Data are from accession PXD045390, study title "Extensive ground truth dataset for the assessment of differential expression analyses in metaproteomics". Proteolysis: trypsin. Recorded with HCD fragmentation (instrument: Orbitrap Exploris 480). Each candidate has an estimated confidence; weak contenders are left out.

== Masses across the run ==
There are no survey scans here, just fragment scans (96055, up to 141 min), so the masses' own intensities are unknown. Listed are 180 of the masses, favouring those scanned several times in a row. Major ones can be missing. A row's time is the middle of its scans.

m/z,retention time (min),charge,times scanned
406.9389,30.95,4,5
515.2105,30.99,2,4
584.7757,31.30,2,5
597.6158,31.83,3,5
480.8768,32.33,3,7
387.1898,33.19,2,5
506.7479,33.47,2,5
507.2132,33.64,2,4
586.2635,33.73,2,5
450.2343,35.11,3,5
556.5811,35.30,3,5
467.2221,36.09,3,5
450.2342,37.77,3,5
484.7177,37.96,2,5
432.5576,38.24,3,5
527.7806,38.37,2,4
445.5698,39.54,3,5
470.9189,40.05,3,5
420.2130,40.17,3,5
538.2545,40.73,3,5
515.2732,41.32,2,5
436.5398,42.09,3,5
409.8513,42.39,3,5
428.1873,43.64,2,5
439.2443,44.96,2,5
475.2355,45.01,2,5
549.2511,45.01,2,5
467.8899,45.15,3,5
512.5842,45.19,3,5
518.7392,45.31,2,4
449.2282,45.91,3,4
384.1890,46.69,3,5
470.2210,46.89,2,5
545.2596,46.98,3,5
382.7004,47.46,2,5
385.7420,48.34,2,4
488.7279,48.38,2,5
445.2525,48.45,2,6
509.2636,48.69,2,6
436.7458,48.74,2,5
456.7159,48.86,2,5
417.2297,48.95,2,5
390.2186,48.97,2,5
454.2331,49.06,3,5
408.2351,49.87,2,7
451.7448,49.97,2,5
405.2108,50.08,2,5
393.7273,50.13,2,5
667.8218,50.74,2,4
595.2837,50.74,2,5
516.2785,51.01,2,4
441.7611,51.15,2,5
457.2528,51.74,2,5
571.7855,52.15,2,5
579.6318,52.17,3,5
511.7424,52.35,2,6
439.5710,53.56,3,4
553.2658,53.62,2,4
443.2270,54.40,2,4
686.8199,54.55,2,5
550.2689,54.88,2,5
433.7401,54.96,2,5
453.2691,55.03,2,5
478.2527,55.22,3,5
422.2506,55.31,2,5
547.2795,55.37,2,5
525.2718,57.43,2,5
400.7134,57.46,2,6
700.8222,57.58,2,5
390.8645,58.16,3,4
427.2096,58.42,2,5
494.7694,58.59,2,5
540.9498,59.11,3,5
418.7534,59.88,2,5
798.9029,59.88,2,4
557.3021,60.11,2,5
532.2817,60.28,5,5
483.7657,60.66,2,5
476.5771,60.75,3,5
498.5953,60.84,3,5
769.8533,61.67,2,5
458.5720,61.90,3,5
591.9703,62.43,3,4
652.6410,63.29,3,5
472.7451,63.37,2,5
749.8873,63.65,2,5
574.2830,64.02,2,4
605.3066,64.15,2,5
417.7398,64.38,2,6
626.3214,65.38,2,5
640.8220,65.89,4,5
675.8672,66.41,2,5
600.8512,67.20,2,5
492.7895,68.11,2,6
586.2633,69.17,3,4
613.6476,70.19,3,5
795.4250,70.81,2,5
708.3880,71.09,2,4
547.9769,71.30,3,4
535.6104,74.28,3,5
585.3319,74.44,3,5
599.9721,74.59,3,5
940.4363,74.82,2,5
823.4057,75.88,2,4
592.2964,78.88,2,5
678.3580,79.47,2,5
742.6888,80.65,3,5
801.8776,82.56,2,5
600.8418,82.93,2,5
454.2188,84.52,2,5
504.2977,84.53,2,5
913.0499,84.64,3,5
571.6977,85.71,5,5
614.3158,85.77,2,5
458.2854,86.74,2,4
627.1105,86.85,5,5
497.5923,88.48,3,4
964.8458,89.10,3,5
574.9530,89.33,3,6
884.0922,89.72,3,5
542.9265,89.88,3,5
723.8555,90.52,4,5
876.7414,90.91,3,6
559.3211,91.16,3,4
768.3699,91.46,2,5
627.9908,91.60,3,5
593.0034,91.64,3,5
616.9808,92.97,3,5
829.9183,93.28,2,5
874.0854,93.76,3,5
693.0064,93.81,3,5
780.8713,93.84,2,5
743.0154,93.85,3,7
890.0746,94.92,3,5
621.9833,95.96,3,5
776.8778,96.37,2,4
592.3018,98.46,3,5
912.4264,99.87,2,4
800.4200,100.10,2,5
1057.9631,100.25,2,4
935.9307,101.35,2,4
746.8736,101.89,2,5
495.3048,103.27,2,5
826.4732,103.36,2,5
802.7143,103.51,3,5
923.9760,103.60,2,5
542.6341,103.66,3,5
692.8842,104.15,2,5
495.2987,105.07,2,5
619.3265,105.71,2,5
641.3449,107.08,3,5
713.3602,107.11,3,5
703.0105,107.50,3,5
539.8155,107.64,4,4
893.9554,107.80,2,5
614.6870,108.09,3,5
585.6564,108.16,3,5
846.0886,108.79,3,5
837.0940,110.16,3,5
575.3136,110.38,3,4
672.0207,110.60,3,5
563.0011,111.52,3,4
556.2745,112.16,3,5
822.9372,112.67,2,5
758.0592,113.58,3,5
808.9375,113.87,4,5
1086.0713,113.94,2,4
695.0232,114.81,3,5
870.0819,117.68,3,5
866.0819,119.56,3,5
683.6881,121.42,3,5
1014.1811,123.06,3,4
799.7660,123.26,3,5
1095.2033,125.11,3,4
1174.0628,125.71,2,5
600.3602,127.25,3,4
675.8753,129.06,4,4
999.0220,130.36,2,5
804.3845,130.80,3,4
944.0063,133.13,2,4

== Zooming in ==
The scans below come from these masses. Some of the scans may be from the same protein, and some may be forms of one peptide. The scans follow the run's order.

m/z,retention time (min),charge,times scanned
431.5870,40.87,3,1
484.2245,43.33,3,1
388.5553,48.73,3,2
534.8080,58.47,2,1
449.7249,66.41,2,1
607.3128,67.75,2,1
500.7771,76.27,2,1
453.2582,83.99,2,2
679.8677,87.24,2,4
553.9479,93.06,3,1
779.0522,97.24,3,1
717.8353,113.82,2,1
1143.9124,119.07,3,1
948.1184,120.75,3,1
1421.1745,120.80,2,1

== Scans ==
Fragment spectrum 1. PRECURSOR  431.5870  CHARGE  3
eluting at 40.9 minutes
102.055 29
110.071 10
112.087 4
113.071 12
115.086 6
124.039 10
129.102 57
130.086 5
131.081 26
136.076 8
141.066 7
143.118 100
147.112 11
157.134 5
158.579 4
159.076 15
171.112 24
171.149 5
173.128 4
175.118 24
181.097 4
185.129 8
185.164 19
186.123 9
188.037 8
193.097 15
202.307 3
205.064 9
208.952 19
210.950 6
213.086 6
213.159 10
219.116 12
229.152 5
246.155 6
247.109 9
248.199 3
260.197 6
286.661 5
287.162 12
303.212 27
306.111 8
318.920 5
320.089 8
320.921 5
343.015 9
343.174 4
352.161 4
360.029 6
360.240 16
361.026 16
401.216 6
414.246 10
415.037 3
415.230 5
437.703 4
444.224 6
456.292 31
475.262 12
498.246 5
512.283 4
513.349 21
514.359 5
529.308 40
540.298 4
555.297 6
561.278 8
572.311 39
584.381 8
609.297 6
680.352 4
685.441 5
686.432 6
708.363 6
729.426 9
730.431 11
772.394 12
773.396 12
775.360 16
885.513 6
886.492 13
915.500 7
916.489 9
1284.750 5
Hits:
1. VLGHSDVAPIRK picked at isotope +1, probability 0.90
From: N-acetylmuramoyl-L-alanine amidase (RL3320, Q1ME20, Rhizobium johnstonii)
Fragment assignments:
imm. H	110.071
imm. R-NH3	112.087
y1-H2O	129.102
y1-NH3	130.086
y1	147.112
a2	185.164
b2	213.159
y2	303.212
y4	513.349
y10^2	540.298
y5	584.381
b6	609.297
b7	708.363
y8	885.513

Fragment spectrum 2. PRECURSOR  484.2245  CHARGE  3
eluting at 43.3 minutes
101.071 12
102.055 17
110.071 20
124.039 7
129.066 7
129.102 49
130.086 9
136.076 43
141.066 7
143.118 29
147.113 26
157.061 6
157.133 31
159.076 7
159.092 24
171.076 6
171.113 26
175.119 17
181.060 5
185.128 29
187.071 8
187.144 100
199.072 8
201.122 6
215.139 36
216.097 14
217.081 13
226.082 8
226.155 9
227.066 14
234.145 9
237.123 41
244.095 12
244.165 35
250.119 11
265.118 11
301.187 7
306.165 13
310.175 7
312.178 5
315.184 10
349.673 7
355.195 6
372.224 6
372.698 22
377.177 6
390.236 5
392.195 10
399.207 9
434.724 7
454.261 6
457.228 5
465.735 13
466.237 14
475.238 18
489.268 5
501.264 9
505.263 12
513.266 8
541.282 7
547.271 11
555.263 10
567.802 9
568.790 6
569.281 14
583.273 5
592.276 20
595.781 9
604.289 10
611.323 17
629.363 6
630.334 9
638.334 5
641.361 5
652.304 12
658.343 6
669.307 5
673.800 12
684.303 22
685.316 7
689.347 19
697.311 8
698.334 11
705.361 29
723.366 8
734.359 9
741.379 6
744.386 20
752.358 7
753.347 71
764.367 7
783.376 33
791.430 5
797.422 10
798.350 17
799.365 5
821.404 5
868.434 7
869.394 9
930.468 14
Hits:
1. NENYWDKEQPK, probability 0.99
From: Substrate-binding component of ABC transporter (pRL90249, Q1M8I2, Rhizobium johnstonii)
Fragment assignments:
imm. Q	101.071
imm. E	102.055
y1-H2O	129.102
y1-NH3	130.086
imm. Y	136.076
y1	147.113
imm. W	159.092
a2	216.097
b2-H2O	226.082
y2-H2O	226.155
b2-NH3	227.066
b2	244.095
y2	244.165
y5^2	315.184
y3-NH3	355.195
y3	372.224
y6^2	372.698
y7-NH3^2	457.228
y7^2	465.735
y7^2 isotope	466.237
y4	501.264
y8^2	547.271
y9-NH3^2	595.781
y9^2	604.289
y5	629.363
y6	744.386
y7	930.468

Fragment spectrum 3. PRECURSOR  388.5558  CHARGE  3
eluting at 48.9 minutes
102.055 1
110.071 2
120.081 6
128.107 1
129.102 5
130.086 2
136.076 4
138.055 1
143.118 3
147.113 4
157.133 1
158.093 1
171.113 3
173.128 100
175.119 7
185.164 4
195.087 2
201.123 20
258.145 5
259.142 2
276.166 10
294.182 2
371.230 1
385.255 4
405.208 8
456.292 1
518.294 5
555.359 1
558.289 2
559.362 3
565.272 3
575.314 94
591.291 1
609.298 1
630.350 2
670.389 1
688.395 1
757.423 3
Hits:
1. VLGHSDVAPIR, probability 0.90
From: N-acetylmuramoyl-L-alanine amidase (RL3320, Q1ME20, Rhizobium johnstonii)
Fragment assignments:
imm. H	110.071
y1-NH3	158.093
y1	175.119
a2	185.164
y3	385.255
y4	456.292
y5	555.359
b6-H2O	591.291
b6	609.298
y6	670.389
y7	757.423

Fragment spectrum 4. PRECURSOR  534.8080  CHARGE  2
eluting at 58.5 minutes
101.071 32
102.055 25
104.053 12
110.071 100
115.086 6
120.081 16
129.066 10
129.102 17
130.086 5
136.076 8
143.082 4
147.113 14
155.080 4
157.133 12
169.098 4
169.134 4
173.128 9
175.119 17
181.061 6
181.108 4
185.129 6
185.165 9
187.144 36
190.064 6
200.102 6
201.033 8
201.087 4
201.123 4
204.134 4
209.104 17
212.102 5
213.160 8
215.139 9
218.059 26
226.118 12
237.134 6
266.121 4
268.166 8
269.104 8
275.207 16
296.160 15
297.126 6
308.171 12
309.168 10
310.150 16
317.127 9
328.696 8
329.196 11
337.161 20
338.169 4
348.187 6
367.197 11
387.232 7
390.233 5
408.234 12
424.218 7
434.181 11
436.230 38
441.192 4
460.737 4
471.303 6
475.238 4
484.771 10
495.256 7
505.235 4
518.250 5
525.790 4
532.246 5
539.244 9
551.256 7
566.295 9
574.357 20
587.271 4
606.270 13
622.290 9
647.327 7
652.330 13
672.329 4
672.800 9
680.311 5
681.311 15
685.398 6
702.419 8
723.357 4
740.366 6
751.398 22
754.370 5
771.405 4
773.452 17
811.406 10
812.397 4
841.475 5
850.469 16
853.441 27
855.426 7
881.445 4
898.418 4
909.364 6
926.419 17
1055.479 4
Hits:
1. (-17.03)-QAIAQAIDKK, probability 0.90
From: Substrate-binding component of ABC transporter (pRL90249, Q1M8I2, Rhizobium johnstonii)
Fragment assignments:
imm. Q	101.071
y1-H2O	129.102
y1-NH3	130.086
y1	147.113
a2	155.080
a3	268.166
y2	275.207
b3	296.160
b4	367.197
y7^2	387.232
y3	390.233
b5	495.256
b6	566.295
y5	574.357
y6	702.419
y7	773.452
Likely also present: GC(+57.02)VVIDGYGK (2+), giving y2 204.134, b2 218.059, b3 317.127, y4 424.218, y5 539.244, y6 652.330, y7 751.398, y8 850.469

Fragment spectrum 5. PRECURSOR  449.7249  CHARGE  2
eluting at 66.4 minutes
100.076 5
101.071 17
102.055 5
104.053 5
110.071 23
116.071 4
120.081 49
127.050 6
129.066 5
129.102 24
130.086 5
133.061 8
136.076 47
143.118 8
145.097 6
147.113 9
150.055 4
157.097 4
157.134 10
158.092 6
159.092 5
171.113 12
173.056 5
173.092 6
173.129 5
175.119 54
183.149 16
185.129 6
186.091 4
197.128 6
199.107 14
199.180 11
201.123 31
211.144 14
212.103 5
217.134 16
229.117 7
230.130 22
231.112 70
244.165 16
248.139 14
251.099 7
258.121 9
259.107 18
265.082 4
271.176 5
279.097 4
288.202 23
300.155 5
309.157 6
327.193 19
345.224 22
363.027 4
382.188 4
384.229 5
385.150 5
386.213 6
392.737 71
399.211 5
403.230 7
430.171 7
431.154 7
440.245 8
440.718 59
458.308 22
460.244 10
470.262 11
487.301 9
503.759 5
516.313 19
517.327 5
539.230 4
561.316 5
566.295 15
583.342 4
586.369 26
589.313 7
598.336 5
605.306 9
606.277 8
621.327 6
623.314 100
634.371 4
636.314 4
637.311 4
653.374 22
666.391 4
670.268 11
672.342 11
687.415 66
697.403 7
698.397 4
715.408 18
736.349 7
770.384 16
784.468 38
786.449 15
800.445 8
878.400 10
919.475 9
Hits:
1. QFGDYLR, probability 0.98
From: Substrate-binding component of ABC transporter (pRL90249, Q1M8I2, Rhizobium johnstonii)
Fragment assignments:
a1	101.071
imm. F	120.081
imm. Y	136.076
y1-NH3	158.092
y1	175.119
a2	248.139
b2-H2O	258.121
b2-NH3	259.107
y2-NH3	271.176
y2	288.202
b4-H2O	430.171
b4-NH3	431.154
p-H2O^2	440.718
y4	566.295
y5-H2O	605.306
y5	623.314
y6	770.384
Likely also present: LPTQIGLR (2+), giving b2 211.144, y3 345.224, y4 458.308, y5 586.369, y6 687.415, y7 784.468

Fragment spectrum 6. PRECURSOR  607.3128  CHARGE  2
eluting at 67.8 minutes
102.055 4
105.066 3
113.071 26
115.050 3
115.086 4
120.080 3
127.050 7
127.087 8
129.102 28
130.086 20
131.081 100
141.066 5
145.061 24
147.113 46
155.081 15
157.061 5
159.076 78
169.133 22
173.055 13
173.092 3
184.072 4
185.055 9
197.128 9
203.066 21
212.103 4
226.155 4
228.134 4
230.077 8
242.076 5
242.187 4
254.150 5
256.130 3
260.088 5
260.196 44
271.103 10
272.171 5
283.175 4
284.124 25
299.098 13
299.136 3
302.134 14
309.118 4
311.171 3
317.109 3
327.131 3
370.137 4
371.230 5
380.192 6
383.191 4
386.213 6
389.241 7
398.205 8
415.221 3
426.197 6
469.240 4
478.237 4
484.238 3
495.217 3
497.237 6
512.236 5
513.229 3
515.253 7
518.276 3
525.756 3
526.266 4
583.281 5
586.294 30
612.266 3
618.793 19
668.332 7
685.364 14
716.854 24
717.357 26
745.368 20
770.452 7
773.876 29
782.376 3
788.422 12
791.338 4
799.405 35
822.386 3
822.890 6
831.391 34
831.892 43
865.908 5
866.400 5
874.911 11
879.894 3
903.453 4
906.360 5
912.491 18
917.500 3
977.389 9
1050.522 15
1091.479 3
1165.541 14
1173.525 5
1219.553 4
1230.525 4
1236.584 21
Hits:
1. DSVLNVAENPR, probability 0.99
From: Substrate-binding component of ABC transporter (pRL90249, Q1M8I2, Rhizobium johnstonii)
Fragment assignments:
imm. E	102.055
b2-H2O	185.055
b2	203.066
y2	272.171
b3-H2O	284.124
b3	302.134
y3	386.213
b4	415.221
b5-NH3	512.236
y4	515.253
y5	586.294
y6-NH3	668.332
y6	685.364
y7-NH3	782.376
y7	799.405
y8	912.491

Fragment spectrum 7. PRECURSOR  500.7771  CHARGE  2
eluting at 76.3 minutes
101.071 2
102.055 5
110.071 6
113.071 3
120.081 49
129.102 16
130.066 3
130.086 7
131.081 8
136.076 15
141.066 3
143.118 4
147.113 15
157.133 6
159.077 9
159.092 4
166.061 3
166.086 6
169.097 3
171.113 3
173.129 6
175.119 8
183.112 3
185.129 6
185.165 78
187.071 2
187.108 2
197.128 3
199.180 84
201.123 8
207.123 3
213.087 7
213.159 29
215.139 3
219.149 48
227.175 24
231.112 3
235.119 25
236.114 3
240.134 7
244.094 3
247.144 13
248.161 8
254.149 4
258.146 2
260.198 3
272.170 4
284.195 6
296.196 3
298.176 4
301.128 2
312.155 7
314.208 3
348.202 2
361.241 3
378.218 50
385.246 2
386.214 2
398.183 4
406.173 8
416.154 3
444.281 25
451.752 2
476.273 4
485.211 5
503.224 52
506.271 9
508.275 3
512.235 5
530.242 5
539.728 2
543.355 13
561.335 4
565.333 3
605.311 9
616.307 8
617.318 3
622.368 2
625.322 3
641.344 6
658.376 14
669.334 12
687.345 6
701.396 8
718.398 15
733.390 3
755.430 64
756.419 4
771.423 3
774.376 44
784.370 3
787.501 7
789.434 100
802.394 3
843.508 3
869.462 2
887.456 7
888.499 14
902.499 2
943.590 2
Hits:
1. LLSALPHYS, probability 0.99
From: N-acetylmuramoyl-L-alanine amidase (RL3320, Q1ME20, Rhizobium johnstonii)
Fragment assignments:
imm. H	110.071
imm. Y	136.076
a2	199.180
b2	227.175
b3-H2O	296.196
b3	314.208
internal LPH	348.202
b4	385.246
internal PHY	398.183
y3	406.173
y4-H2O	485.211
y4	503.224
y5	616.307
y6-H2O	669.334
y6	687.345
y7	774.376
y8-H2O	869.462
y8	887.456
Likely also present: VFPDVPVTK (2+), giving y1 147.113, b2 247.144, y2 248.161, y4 444.281, y6 658.376, y7 755.430, y8 902.499

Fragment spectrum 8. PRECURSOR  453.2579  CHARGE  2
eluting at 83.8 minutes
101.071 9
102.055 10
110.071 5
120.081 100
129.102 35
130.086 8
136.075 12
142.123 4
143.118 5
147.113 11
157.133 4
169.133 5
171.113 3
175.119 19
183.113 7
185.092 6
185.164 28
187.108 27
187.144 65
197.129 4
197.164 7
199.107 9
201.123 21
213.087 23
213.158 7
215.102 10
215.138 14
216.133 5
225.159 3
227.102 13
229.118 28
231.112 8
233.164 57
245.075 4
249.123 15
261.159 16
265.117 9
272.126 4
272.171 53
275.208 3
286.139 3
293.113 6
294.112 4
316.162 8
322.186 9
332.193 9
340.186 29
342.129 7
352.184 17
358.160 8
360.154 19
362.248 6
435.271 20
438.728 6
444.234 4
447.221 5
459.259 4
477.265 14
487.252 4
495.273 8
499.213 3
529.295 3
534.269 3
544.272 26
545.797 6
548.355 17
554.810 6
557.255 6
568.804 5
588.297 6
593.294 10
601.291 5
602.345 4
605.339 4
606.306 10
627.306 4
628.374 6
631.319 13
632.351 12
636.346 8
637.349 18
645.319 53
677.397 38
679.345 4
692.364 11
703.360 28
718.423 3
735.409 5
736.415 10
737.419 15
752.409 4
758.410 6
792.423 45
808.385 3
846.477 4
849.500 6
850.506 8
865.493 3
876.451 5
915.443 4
Hits:
1. LDEIIFR, probability 0.98
From: Substrate-binding component of ABC transporter (pRL90249, Q1M8I2, Rhizobium johnstonii)
Fragment assignments:
imm. E	102.055
imm. F	120.081
y1	175.119
a2	201.123
b2	229.118
y2	322.186
b3	358.160
y3	435.271
y4	548.355
y5	677.397
y6	792.423
Likely also present: TIGDVLKHPELFPDPEDSKK (5+), giving y1 147.113, b2 215.138, y2 275.208, y4 477.265, y5 606.306, y6 703.360, y8 915.443

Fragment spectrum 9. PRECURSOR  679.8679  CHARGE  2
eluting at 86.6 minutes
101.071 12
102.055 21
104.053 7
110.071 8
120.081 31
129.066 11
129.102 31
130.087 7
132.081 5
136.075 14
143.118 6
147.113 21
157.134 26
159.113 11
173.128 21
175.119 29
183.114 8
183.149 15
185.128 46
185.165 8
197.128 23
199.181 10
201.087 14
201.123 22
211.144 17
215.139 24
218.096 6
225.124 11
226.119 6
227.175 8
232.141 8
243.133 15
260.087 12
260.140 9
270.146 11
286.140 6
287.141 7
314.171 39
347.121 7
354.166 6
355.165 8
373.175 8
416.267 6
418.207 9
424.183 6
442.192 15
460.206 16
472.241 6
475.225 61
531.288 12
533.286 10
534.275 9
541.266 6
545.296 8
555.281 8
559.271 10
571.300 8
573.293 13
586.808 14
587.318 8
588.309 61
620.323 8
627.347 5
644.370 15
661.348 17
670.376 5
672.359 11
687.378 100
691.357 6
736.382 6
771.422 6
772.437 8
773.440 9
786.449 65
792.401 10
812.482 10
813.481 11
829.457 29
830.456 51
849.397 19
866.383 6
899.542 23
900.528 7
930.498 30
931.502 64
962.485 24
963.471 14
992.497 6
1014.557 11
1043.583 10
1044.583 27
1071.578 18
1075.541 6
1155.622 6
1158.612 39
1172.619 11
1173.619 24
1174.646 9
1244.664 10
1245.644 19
Hits:
1. LSSGDLVVLGGEGR, probability 0.99
From: Alkylated DNA repair protein (RL0039, Q1MNG1, Rhizobium johnstonii)
Fragment assignments:
imm. E	102.055
a2	173.128
y1	175.119
b2-H2O	183.114
b2	201.123
y2	232.141
internal SGD	260.087
b3-H2O	270.146
internal GDL	286.140
internal SSGD	347.121
internal SGDL	373.175
y4	418.207
b5-H2O	442.192
b5	460.206
y5	475.225
a6	545.296
b6-H2O	555.281
y12-NH3^2	571.300
b6	573.293
y6	588.309
b7	672.359
y7	687.378
b8	771.422
y8	786.449
y9	899.542
y10	1014.557
y11	1071.578
y12	1158.612
y13	1245.644

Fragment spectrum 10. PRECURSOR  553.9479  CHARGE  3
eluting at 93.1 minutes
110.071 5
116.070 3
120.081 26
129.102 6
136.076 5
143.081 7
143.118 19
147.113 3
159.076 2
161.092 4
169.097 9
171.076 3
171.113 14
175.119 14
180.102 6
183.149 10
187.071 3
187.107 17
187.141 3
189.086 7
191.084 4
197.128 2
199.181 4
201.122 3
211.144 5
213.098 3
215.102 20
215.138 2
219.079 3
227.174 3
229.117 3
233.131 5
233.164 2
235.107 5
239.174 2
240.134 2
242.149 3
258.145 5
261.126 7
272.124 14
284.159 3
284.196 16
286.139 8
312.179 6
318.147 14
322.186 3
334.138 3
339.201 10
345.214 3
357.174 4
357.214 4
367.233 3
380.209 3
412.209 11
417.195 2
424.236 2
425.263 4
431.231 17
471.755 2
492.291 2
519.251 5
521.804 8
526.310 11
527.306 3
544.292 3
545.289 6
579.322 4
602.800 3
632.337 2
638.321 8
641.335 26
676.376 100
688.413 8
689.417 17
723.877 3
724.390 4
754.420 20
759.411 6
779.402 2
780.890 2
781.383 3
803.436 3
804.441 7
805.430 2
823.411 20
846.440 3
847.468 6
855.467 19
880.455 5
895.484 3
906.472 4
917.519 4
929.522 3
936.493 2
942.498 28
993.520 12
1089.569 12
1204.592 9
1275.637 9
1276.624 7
Hits:
1. VDGIADFSTIDTLHR, probability 0.99
From: N-acetylmuramoyl-L-alanine amidase (RL3320, Q1ME20, Rhizobium johnstonii)
Fragment assignments:
imm. H	110.071
imm. F	120.081
y1	175.119
a2	187.107
b2	215.102
internal GIA	242.149
b3	272.124
internal DGI	286.139
y2	312.179
internal ADF	334.138
internal DGIA	357.174
internal STID	417.195
y3	425.263
y8^2	471.755
y4	526.310
y9^2	545.289
y10^2	602.800
y11^2	638.321
y5	641.335
y6	754.420
y14^2	780.890
y7	855.467
y8	942.498
y9	1089.569
y10	1204.592
y11	1275.637
Likely also present: IGIM(+15.99)PGSIFR (2+), giving b2 171.113, b3 284.196, y2 322.186, b4 431.231, y5 579.322, y6 676.376, y7 823.411, y8 936.493, y9 993.520

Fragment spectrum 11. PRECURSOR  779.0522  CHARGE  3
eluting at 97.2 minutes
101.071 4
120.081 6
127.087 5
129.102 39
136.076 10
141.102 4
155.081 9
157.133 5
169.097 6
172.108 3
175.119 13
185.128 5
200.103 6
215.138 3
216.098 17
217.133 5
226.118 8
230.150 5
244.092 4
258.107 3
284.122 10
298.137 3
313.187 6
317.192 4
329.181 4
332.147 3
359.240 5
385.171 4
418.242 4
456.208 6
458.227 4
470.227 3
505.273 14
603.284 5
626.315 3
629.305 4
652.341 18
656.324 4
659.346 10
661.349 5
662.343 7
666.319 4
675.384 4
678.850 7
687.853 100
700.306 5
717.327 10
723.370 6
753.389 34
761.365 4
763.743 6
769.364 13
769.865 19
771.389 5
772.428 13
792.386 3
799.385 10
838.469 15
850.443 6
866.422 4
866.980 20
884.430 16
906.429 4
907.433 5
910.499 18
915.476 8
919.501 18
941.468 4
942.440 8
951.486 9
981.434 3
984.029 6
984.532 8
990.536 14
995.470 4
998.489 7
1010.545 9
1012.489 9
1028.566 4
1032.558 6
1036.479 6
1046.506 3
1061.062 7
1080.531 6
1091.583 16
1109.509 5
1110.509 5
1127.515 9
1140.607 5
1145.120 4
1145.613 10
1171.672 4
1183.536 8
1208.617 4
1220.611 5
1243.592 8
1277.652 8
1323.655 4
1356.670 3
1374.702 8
Hits:
1. LTKPWEGEGPLDQMTFSTAAR, probability 0.99
From: Uncharacterized protein (RL3374, Q1MDW6, Rhizobium johnstonii)
Fragment assignments:
imm. Q	101.071
imm. F	120.081
y1	175.119
b2	215.138
internal GEG	244.092
internal EGP	284.122
y3	317.192
y4	418.242
y5	505.273
y6	652.341
y7	753.389
y8-H2O	866.422
y8	884.430
b16-NH3^2	907.433
b8	941.468
y9-NH3	995.470
b9	998.489
y9	1012.489
y10-H2O	1109.509
y10-H2O isotope	1110.509
y10	1127.515
b12	1323.655
Likely also present: QAIYETALDASFAR (2+), giving b2 200.103, b3 313.187, y6 666.319, y8 850.443, y9 951.486, y10 1080.531, y11 1243.592, y12 1356.670

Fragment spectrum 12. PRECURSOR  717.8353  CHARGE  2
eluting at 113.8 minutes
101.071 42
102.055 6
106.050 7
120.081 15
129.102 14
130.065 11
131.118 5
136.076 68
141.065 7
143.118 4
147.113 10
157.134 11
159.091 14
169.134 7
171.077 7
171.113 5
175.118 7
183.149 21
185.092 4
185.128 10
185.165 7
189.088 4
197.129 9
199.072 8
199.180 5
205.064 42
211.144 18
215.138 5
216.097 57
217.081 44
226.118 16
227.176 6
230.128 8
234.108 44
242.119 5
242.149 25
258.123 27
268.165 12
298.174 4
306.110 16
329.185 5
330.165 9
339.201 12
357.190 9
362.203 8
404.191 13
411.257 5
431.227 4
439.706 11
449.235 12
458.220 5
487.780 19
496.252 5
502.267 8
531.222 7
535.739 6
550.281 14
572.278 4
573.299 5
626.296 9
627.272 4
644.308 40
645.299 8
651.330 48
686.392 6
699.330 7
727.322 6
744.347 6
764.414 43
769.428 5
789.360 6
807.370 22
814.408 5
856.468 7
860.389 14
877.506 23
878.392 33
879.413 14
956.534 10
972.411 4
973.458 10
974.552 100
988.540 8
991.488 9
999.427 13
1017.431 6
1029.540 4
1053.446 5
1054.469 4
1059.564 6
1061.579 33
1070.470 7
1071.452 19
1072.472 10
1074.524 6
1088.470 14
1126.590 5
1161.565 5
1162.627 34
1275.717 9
Hits:
1. WAVSNWGDTALQS, probability 0.98
From: Substrate-binding component of ABC transporter (pRL90249, Q1M8I2, Rhizobium johnstonii)
Fragment assignments:
imm. Q	101.071
y1	106.050
imm. W	159.091
y2-H2O	216.097
y2-NH3	217.081
a2	230.128
y2	234.108
b2	258.123
y3-H2O	329.185
y3-NH3	330.165
b3	357.190
b6-NH3	727.322
b6	744.347
y8-NH3	860.389
b9-H2O	999.427
b9	1017.431
b10-H2O	1070.470
b10-NH3	1071.452
b10	1088.470
Likely also present: M(+15.99)GTPQLYALTSPLLTTSSGAK (3+), giving y1 147.113, b2 205.064, b3 306.110, y4 362.203, y5 449.235, b5 531.222, y6 550.281, b6 644.308, y7 651.330, y8 764.414, b7 807.370, y10 974.552, b9 991.488, y11 1061.579, y12 1162.627, y13 1275.717

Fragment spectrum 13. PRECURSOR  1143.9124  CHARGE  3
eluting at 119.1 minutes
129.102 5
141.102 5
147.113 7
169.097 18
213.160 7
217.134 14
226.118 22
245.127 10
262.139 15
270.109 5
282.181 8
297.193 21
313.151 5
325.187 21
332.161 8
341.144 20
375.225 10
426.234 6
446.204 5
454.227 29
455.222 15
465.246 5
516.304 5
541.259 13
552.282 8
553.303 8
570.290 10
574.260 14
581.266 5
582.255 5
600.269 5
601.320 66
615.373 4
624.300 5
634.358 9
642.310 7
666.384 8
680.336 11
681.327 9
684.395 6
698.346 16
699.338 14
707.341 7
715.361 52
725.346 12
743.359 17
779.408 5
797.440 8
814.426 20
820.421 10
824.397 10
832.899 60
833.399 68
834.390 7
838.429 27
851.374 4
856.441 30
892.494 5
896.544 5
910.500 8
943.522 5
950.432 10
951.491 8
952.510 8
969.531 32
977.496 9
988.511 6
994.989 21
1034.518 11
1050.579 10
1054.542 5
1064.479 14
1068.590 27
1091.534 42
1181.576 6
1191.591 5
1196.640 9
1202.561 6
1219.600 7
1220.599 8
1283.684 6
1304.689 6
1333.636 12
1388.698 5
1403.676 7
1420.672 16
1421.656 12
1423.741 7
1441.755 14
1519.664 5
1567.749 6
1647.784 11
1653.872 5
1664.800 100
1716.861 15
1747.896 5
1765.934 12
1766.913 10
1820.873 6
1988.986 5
Hits:
1. GDPAISTTILVQSGTPAGVPFSNQGGYVNPELDK, probability 0.99
From: Substrate-binding component of ABC transporter (pRL90249, Q1M8I2, Rhizobium johnstonii)
Fragment assignments:
y1-H2O	129.102
internal PA-CO	141.102
y1	147.113
internal PA	169.097
internal LV	213.160
internal PF-CO	217.134
internal PAG	226.118
internal PF	245.127
y2	262.139
b3	270.109
internal PAI	282.181
a4	313.151
internal PAGV	325.187
internal PFS	332.161
b4	341.144
y3	375.225
a5	426.234
internal PFSN	446.204
b5	454.227
b6	541.259
internal PFSNQ	574.260
y5	601.320
b7-H2O	624.300
b7	642.310
y6-NH3	698.346
y6	715.361
b8-H2O	725.346
b8	743.359
y7	814.426
y15-NH3^2	824.397
y15^2	832.899
y15^2 isotope	833.399
b9-H2O	838.429
b9	856.441
b10	969.531
y8	977.496
y19^2	994.989
y9	1034.518
b11-H2O	1050.579
b11	1068.590
y10	1091.534
y23^2	1181.576
b12	1196.640
y11-NH3	1202.561
y11	1219.600
y11 isotope	1220.599
b13	1283.684
y12	1333.636
y13	1420.672
b15-H2O	1423.741
b15	1441.755
y14	1567.749
y15-NH3	1647.784
y15	1664.800
b19	1765.934
y17	1820.873
y19	1988.986

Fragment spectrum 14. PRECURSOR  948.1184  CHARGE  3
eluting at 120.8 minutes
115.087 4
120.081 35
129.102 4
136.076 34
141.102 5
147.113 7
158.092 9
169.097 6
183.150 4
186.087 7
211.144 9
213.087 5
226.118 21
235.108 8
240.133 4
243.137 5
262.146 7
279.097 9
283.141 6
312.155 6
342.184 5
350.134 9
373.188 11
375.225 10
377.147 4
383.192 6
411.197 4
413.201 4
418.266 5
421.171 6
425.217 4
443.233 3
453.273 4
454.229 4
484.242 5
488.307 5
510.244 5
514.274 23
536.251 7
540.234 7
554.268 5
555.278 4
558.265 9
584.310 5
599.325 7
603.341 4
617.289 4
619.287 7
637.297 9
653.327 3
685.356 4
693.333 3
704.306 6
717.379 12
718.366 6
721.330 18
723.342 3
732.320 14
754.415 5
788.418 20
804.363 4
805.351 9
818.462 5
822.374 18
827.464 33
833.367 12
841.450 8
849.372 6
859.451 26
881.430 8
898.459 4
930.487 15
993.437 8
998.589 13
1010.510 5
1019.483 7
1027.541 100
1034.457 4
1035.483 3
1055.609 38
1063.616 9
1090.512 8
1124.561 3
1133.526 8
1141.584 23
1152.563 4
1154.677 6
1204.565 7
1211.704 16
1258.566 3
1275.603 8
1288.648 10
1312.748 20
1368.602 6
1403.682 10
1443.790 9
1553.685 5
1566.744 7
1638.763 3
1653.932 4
Hits:
1. NAPQFYTPDVAAYDFNPAAANDILDK picked at isotope +1, probability 0.99
From: Substrate-binding component of ABC transporter (pRL90249, Q1M8I2, Rhizobium johnstonii)
Fragment assignments:
imm. F	120.081
y1-H2O	129.102
imm. Y	136.076
internal AP-CO	141.102
y1	147.113
a2	158.092
internal AP	169.097
b2	186.087
internal PD	213.087
internal PQ	226.118
internal AY	235.108
internal PAA	240.133
internal YD	279.097
b3	283.141
internal PDV	312.155
internal AYD	350.134
internal PQF	373.188
y3	375.225
internal DFN	377.147
internal PDVA	383.192
b4	411.197
internal TPDV	413.201
internal AAYD	421.171
internal PAAAN	425.217
internal PDVAA	454.229
y4	488.307
y10^2	514.274
internal PQFY	536.251
b5	558.265
y5	603.341
internal PDVAAY	617.289
internal PQFYT	637.297
y13-H2O^2	693.333
b6-NH3	704.306
y6	717.379
b6	721.330
y7	788.418
b7-H2O	804.363
b7-NH3	805.351
b7	822.374
y8-H2O	841.450
y8	859.451
y9	930.487
y10-NH3	1010.510
y10	1027.541
b9	1034.457
y11-NH3	1124.561
b10	1133.526
y11	1141.584
b11	1204.565
b12-NH3	1258.566
b12	1275.603
y12	1288.648
y13	1403.682
b14	1553.685
y14	1566.744

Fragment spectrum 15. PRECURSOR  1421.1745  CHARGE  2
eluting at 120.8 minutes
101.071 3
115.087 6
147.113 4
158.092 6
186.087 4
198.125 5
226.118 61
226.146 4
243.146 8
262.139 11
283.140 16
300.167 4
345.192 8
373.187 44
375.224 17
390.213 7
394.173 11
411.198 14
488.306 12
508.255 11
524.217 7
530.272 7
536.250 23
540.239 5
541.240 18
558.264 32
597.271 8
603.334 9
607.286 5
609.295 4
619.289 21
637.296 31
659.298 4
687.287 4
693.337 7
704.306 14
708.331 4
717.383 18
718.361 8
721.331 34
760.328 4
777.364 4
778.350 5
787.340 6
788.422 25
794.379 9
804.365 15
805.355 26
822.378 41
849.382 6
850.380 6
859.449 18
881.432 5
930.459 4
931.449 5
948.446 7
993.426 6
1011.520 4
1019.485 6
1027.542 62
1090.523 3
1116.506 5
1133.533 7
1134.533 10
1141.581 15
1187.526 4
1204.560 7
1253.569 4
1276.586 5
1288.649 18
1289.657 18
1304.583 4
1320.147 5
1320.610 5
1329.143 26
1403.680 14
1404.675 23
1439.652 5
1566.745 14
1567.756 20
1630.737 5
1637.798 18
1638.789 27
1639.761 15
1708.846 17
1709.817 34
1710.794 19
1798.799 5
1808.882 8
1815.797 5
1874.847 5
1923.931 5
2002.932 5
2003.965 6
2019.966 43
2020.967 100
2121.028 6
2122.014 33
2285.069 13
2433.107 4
Hits:
1. NAPQFYTPDVAAYDFNPAAANDILDK, probability 0.99
From: Substrate-binding component of ABC transporter (pRL90249, Q1M8I2, Rhizobium johnstonii)
Fragment assignments:
imm. Q	101.071
y1	147.113
a2	158.092
b2	186.087
internal PQ-CO	198.125
internal PQ	226.118
y2	262.139
b3	283.140
internal PQF	373.187
y3	375.224
b4-NH3	394.173
b4	411.198
y4	488.306
a5	530.272
internal PQFY	536.250
internal PAAAND	540.239
b5-NH3	541.240
b5	558.264
y5	603.334
internal PQFYT	637.296
y13-H2O^2	693.337
b6-NH3	704.306
y6	717.383
b6	721.331
y7	788.422
a7	794.379
b7-H2O	804.365
b7-NH3	805.355
b7	822.378
y8	859.449
y10	1027.542
b10-NH3	1116.506
b10	1133.533
y11	1141.581
b11-NH3	1187.526
b11	1204.560
y12	1288.649
y12 isotope	1289.657
y13	1403.680
y13 isotope	1404.675
y14	1566.745
y14 isotope	1567.756
y15	1637.798
y15 isotope	1638.789
y16	1708.846
y19-NH3	2002.932
y19	2019.966
y19 isotope	2020.967
y20	2121.028

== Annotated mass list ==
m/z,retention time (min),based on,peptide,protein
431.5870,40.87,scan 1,VLGHSDVAPIRK picked at isotope +1,N-acetylmuramoyl-L-alanine amidase (Q1ME20)
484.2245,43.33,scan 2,NENYWDKEQPK,Substrate-binding component of ABC transporter (Q1M8I2)
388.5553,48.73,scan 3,VLGHSDVAPIR,N-acetylmuramoyl-L-alanine amidase (Q1ME20)
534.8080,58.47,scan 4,(-17.03)-QAIAQAIDKK,Substrate-binding component of ABC transporter (Q1M8I2)
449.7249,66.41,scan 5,QFGDYLR,Substrate-binding component of ABC transporter (Q1M8I2)
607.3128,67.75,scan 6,DSVLNVAENPR,Substrate-binding component of ABC transporter (Q1M8I2)
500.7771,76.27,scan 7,LLSALPHYS,N-acetylmuramoyl-L-alanine amidase (Q1ME20)
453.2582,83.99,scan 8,LDEIIFR,Substrate-binding component of ABC transporter (Q1M8I2)
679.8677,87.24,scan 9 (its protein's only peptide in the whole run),LSSGDLVVLGGEGR,Alkylated DNA repair protein (Q1MNG1) (rests on one peptide)
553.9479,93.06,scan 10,VDGIADFSTIDTLHR,N-acetylmuramoyl-L-alanine amidase (Q1ME20)
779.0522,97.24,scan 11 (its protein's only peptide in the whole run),LTKPWEGEGPLDQMTFSTAAR,Uncharacterized protein (Q1MDW6) (rests on one peptide)
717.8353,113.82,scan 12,WAVSNWGDTALQS,Substrate-binding component of ABC transporter (Q1M8I2)
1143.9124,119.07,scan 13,GDPAISTTILVQSGTPAGVPFSNQGGYVNPELDK,Substrate-binding component of ABC transporter (Q1M8I2)
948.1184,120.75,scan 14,NAPQFYTPDVAAYDFNPAAANDILDK picked at isotope +1,Substrate-binding component of ABC transporter (Q1M8I2)
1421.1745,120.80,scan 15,NAPQFYTPDVAAYDFNPAAANDILDK,Substrate-binding component of ABC transporter (Q1M8I2)

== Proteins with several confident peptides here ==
- Scans 1, 3, 7 and 10: 4 peptides of N-acetylmuramoyl-L-alanine amidase (RL3320, Q1ME20, Rhizobium johnstonii). These scans cover residues 138-149 and 230-253 of its 253 residues.
- Scans 2, 4, 5, 6, 8, 12, 13, 14 and 15: 8 peptides of Substrate-binding component of ABC transporter (pRL90249, Q1M8I2, Rhizobium johnstonii). These scans cover residues 218-235, 306-315, 336-361, 388-394, 435-468 and 513-536 of its 536 residues.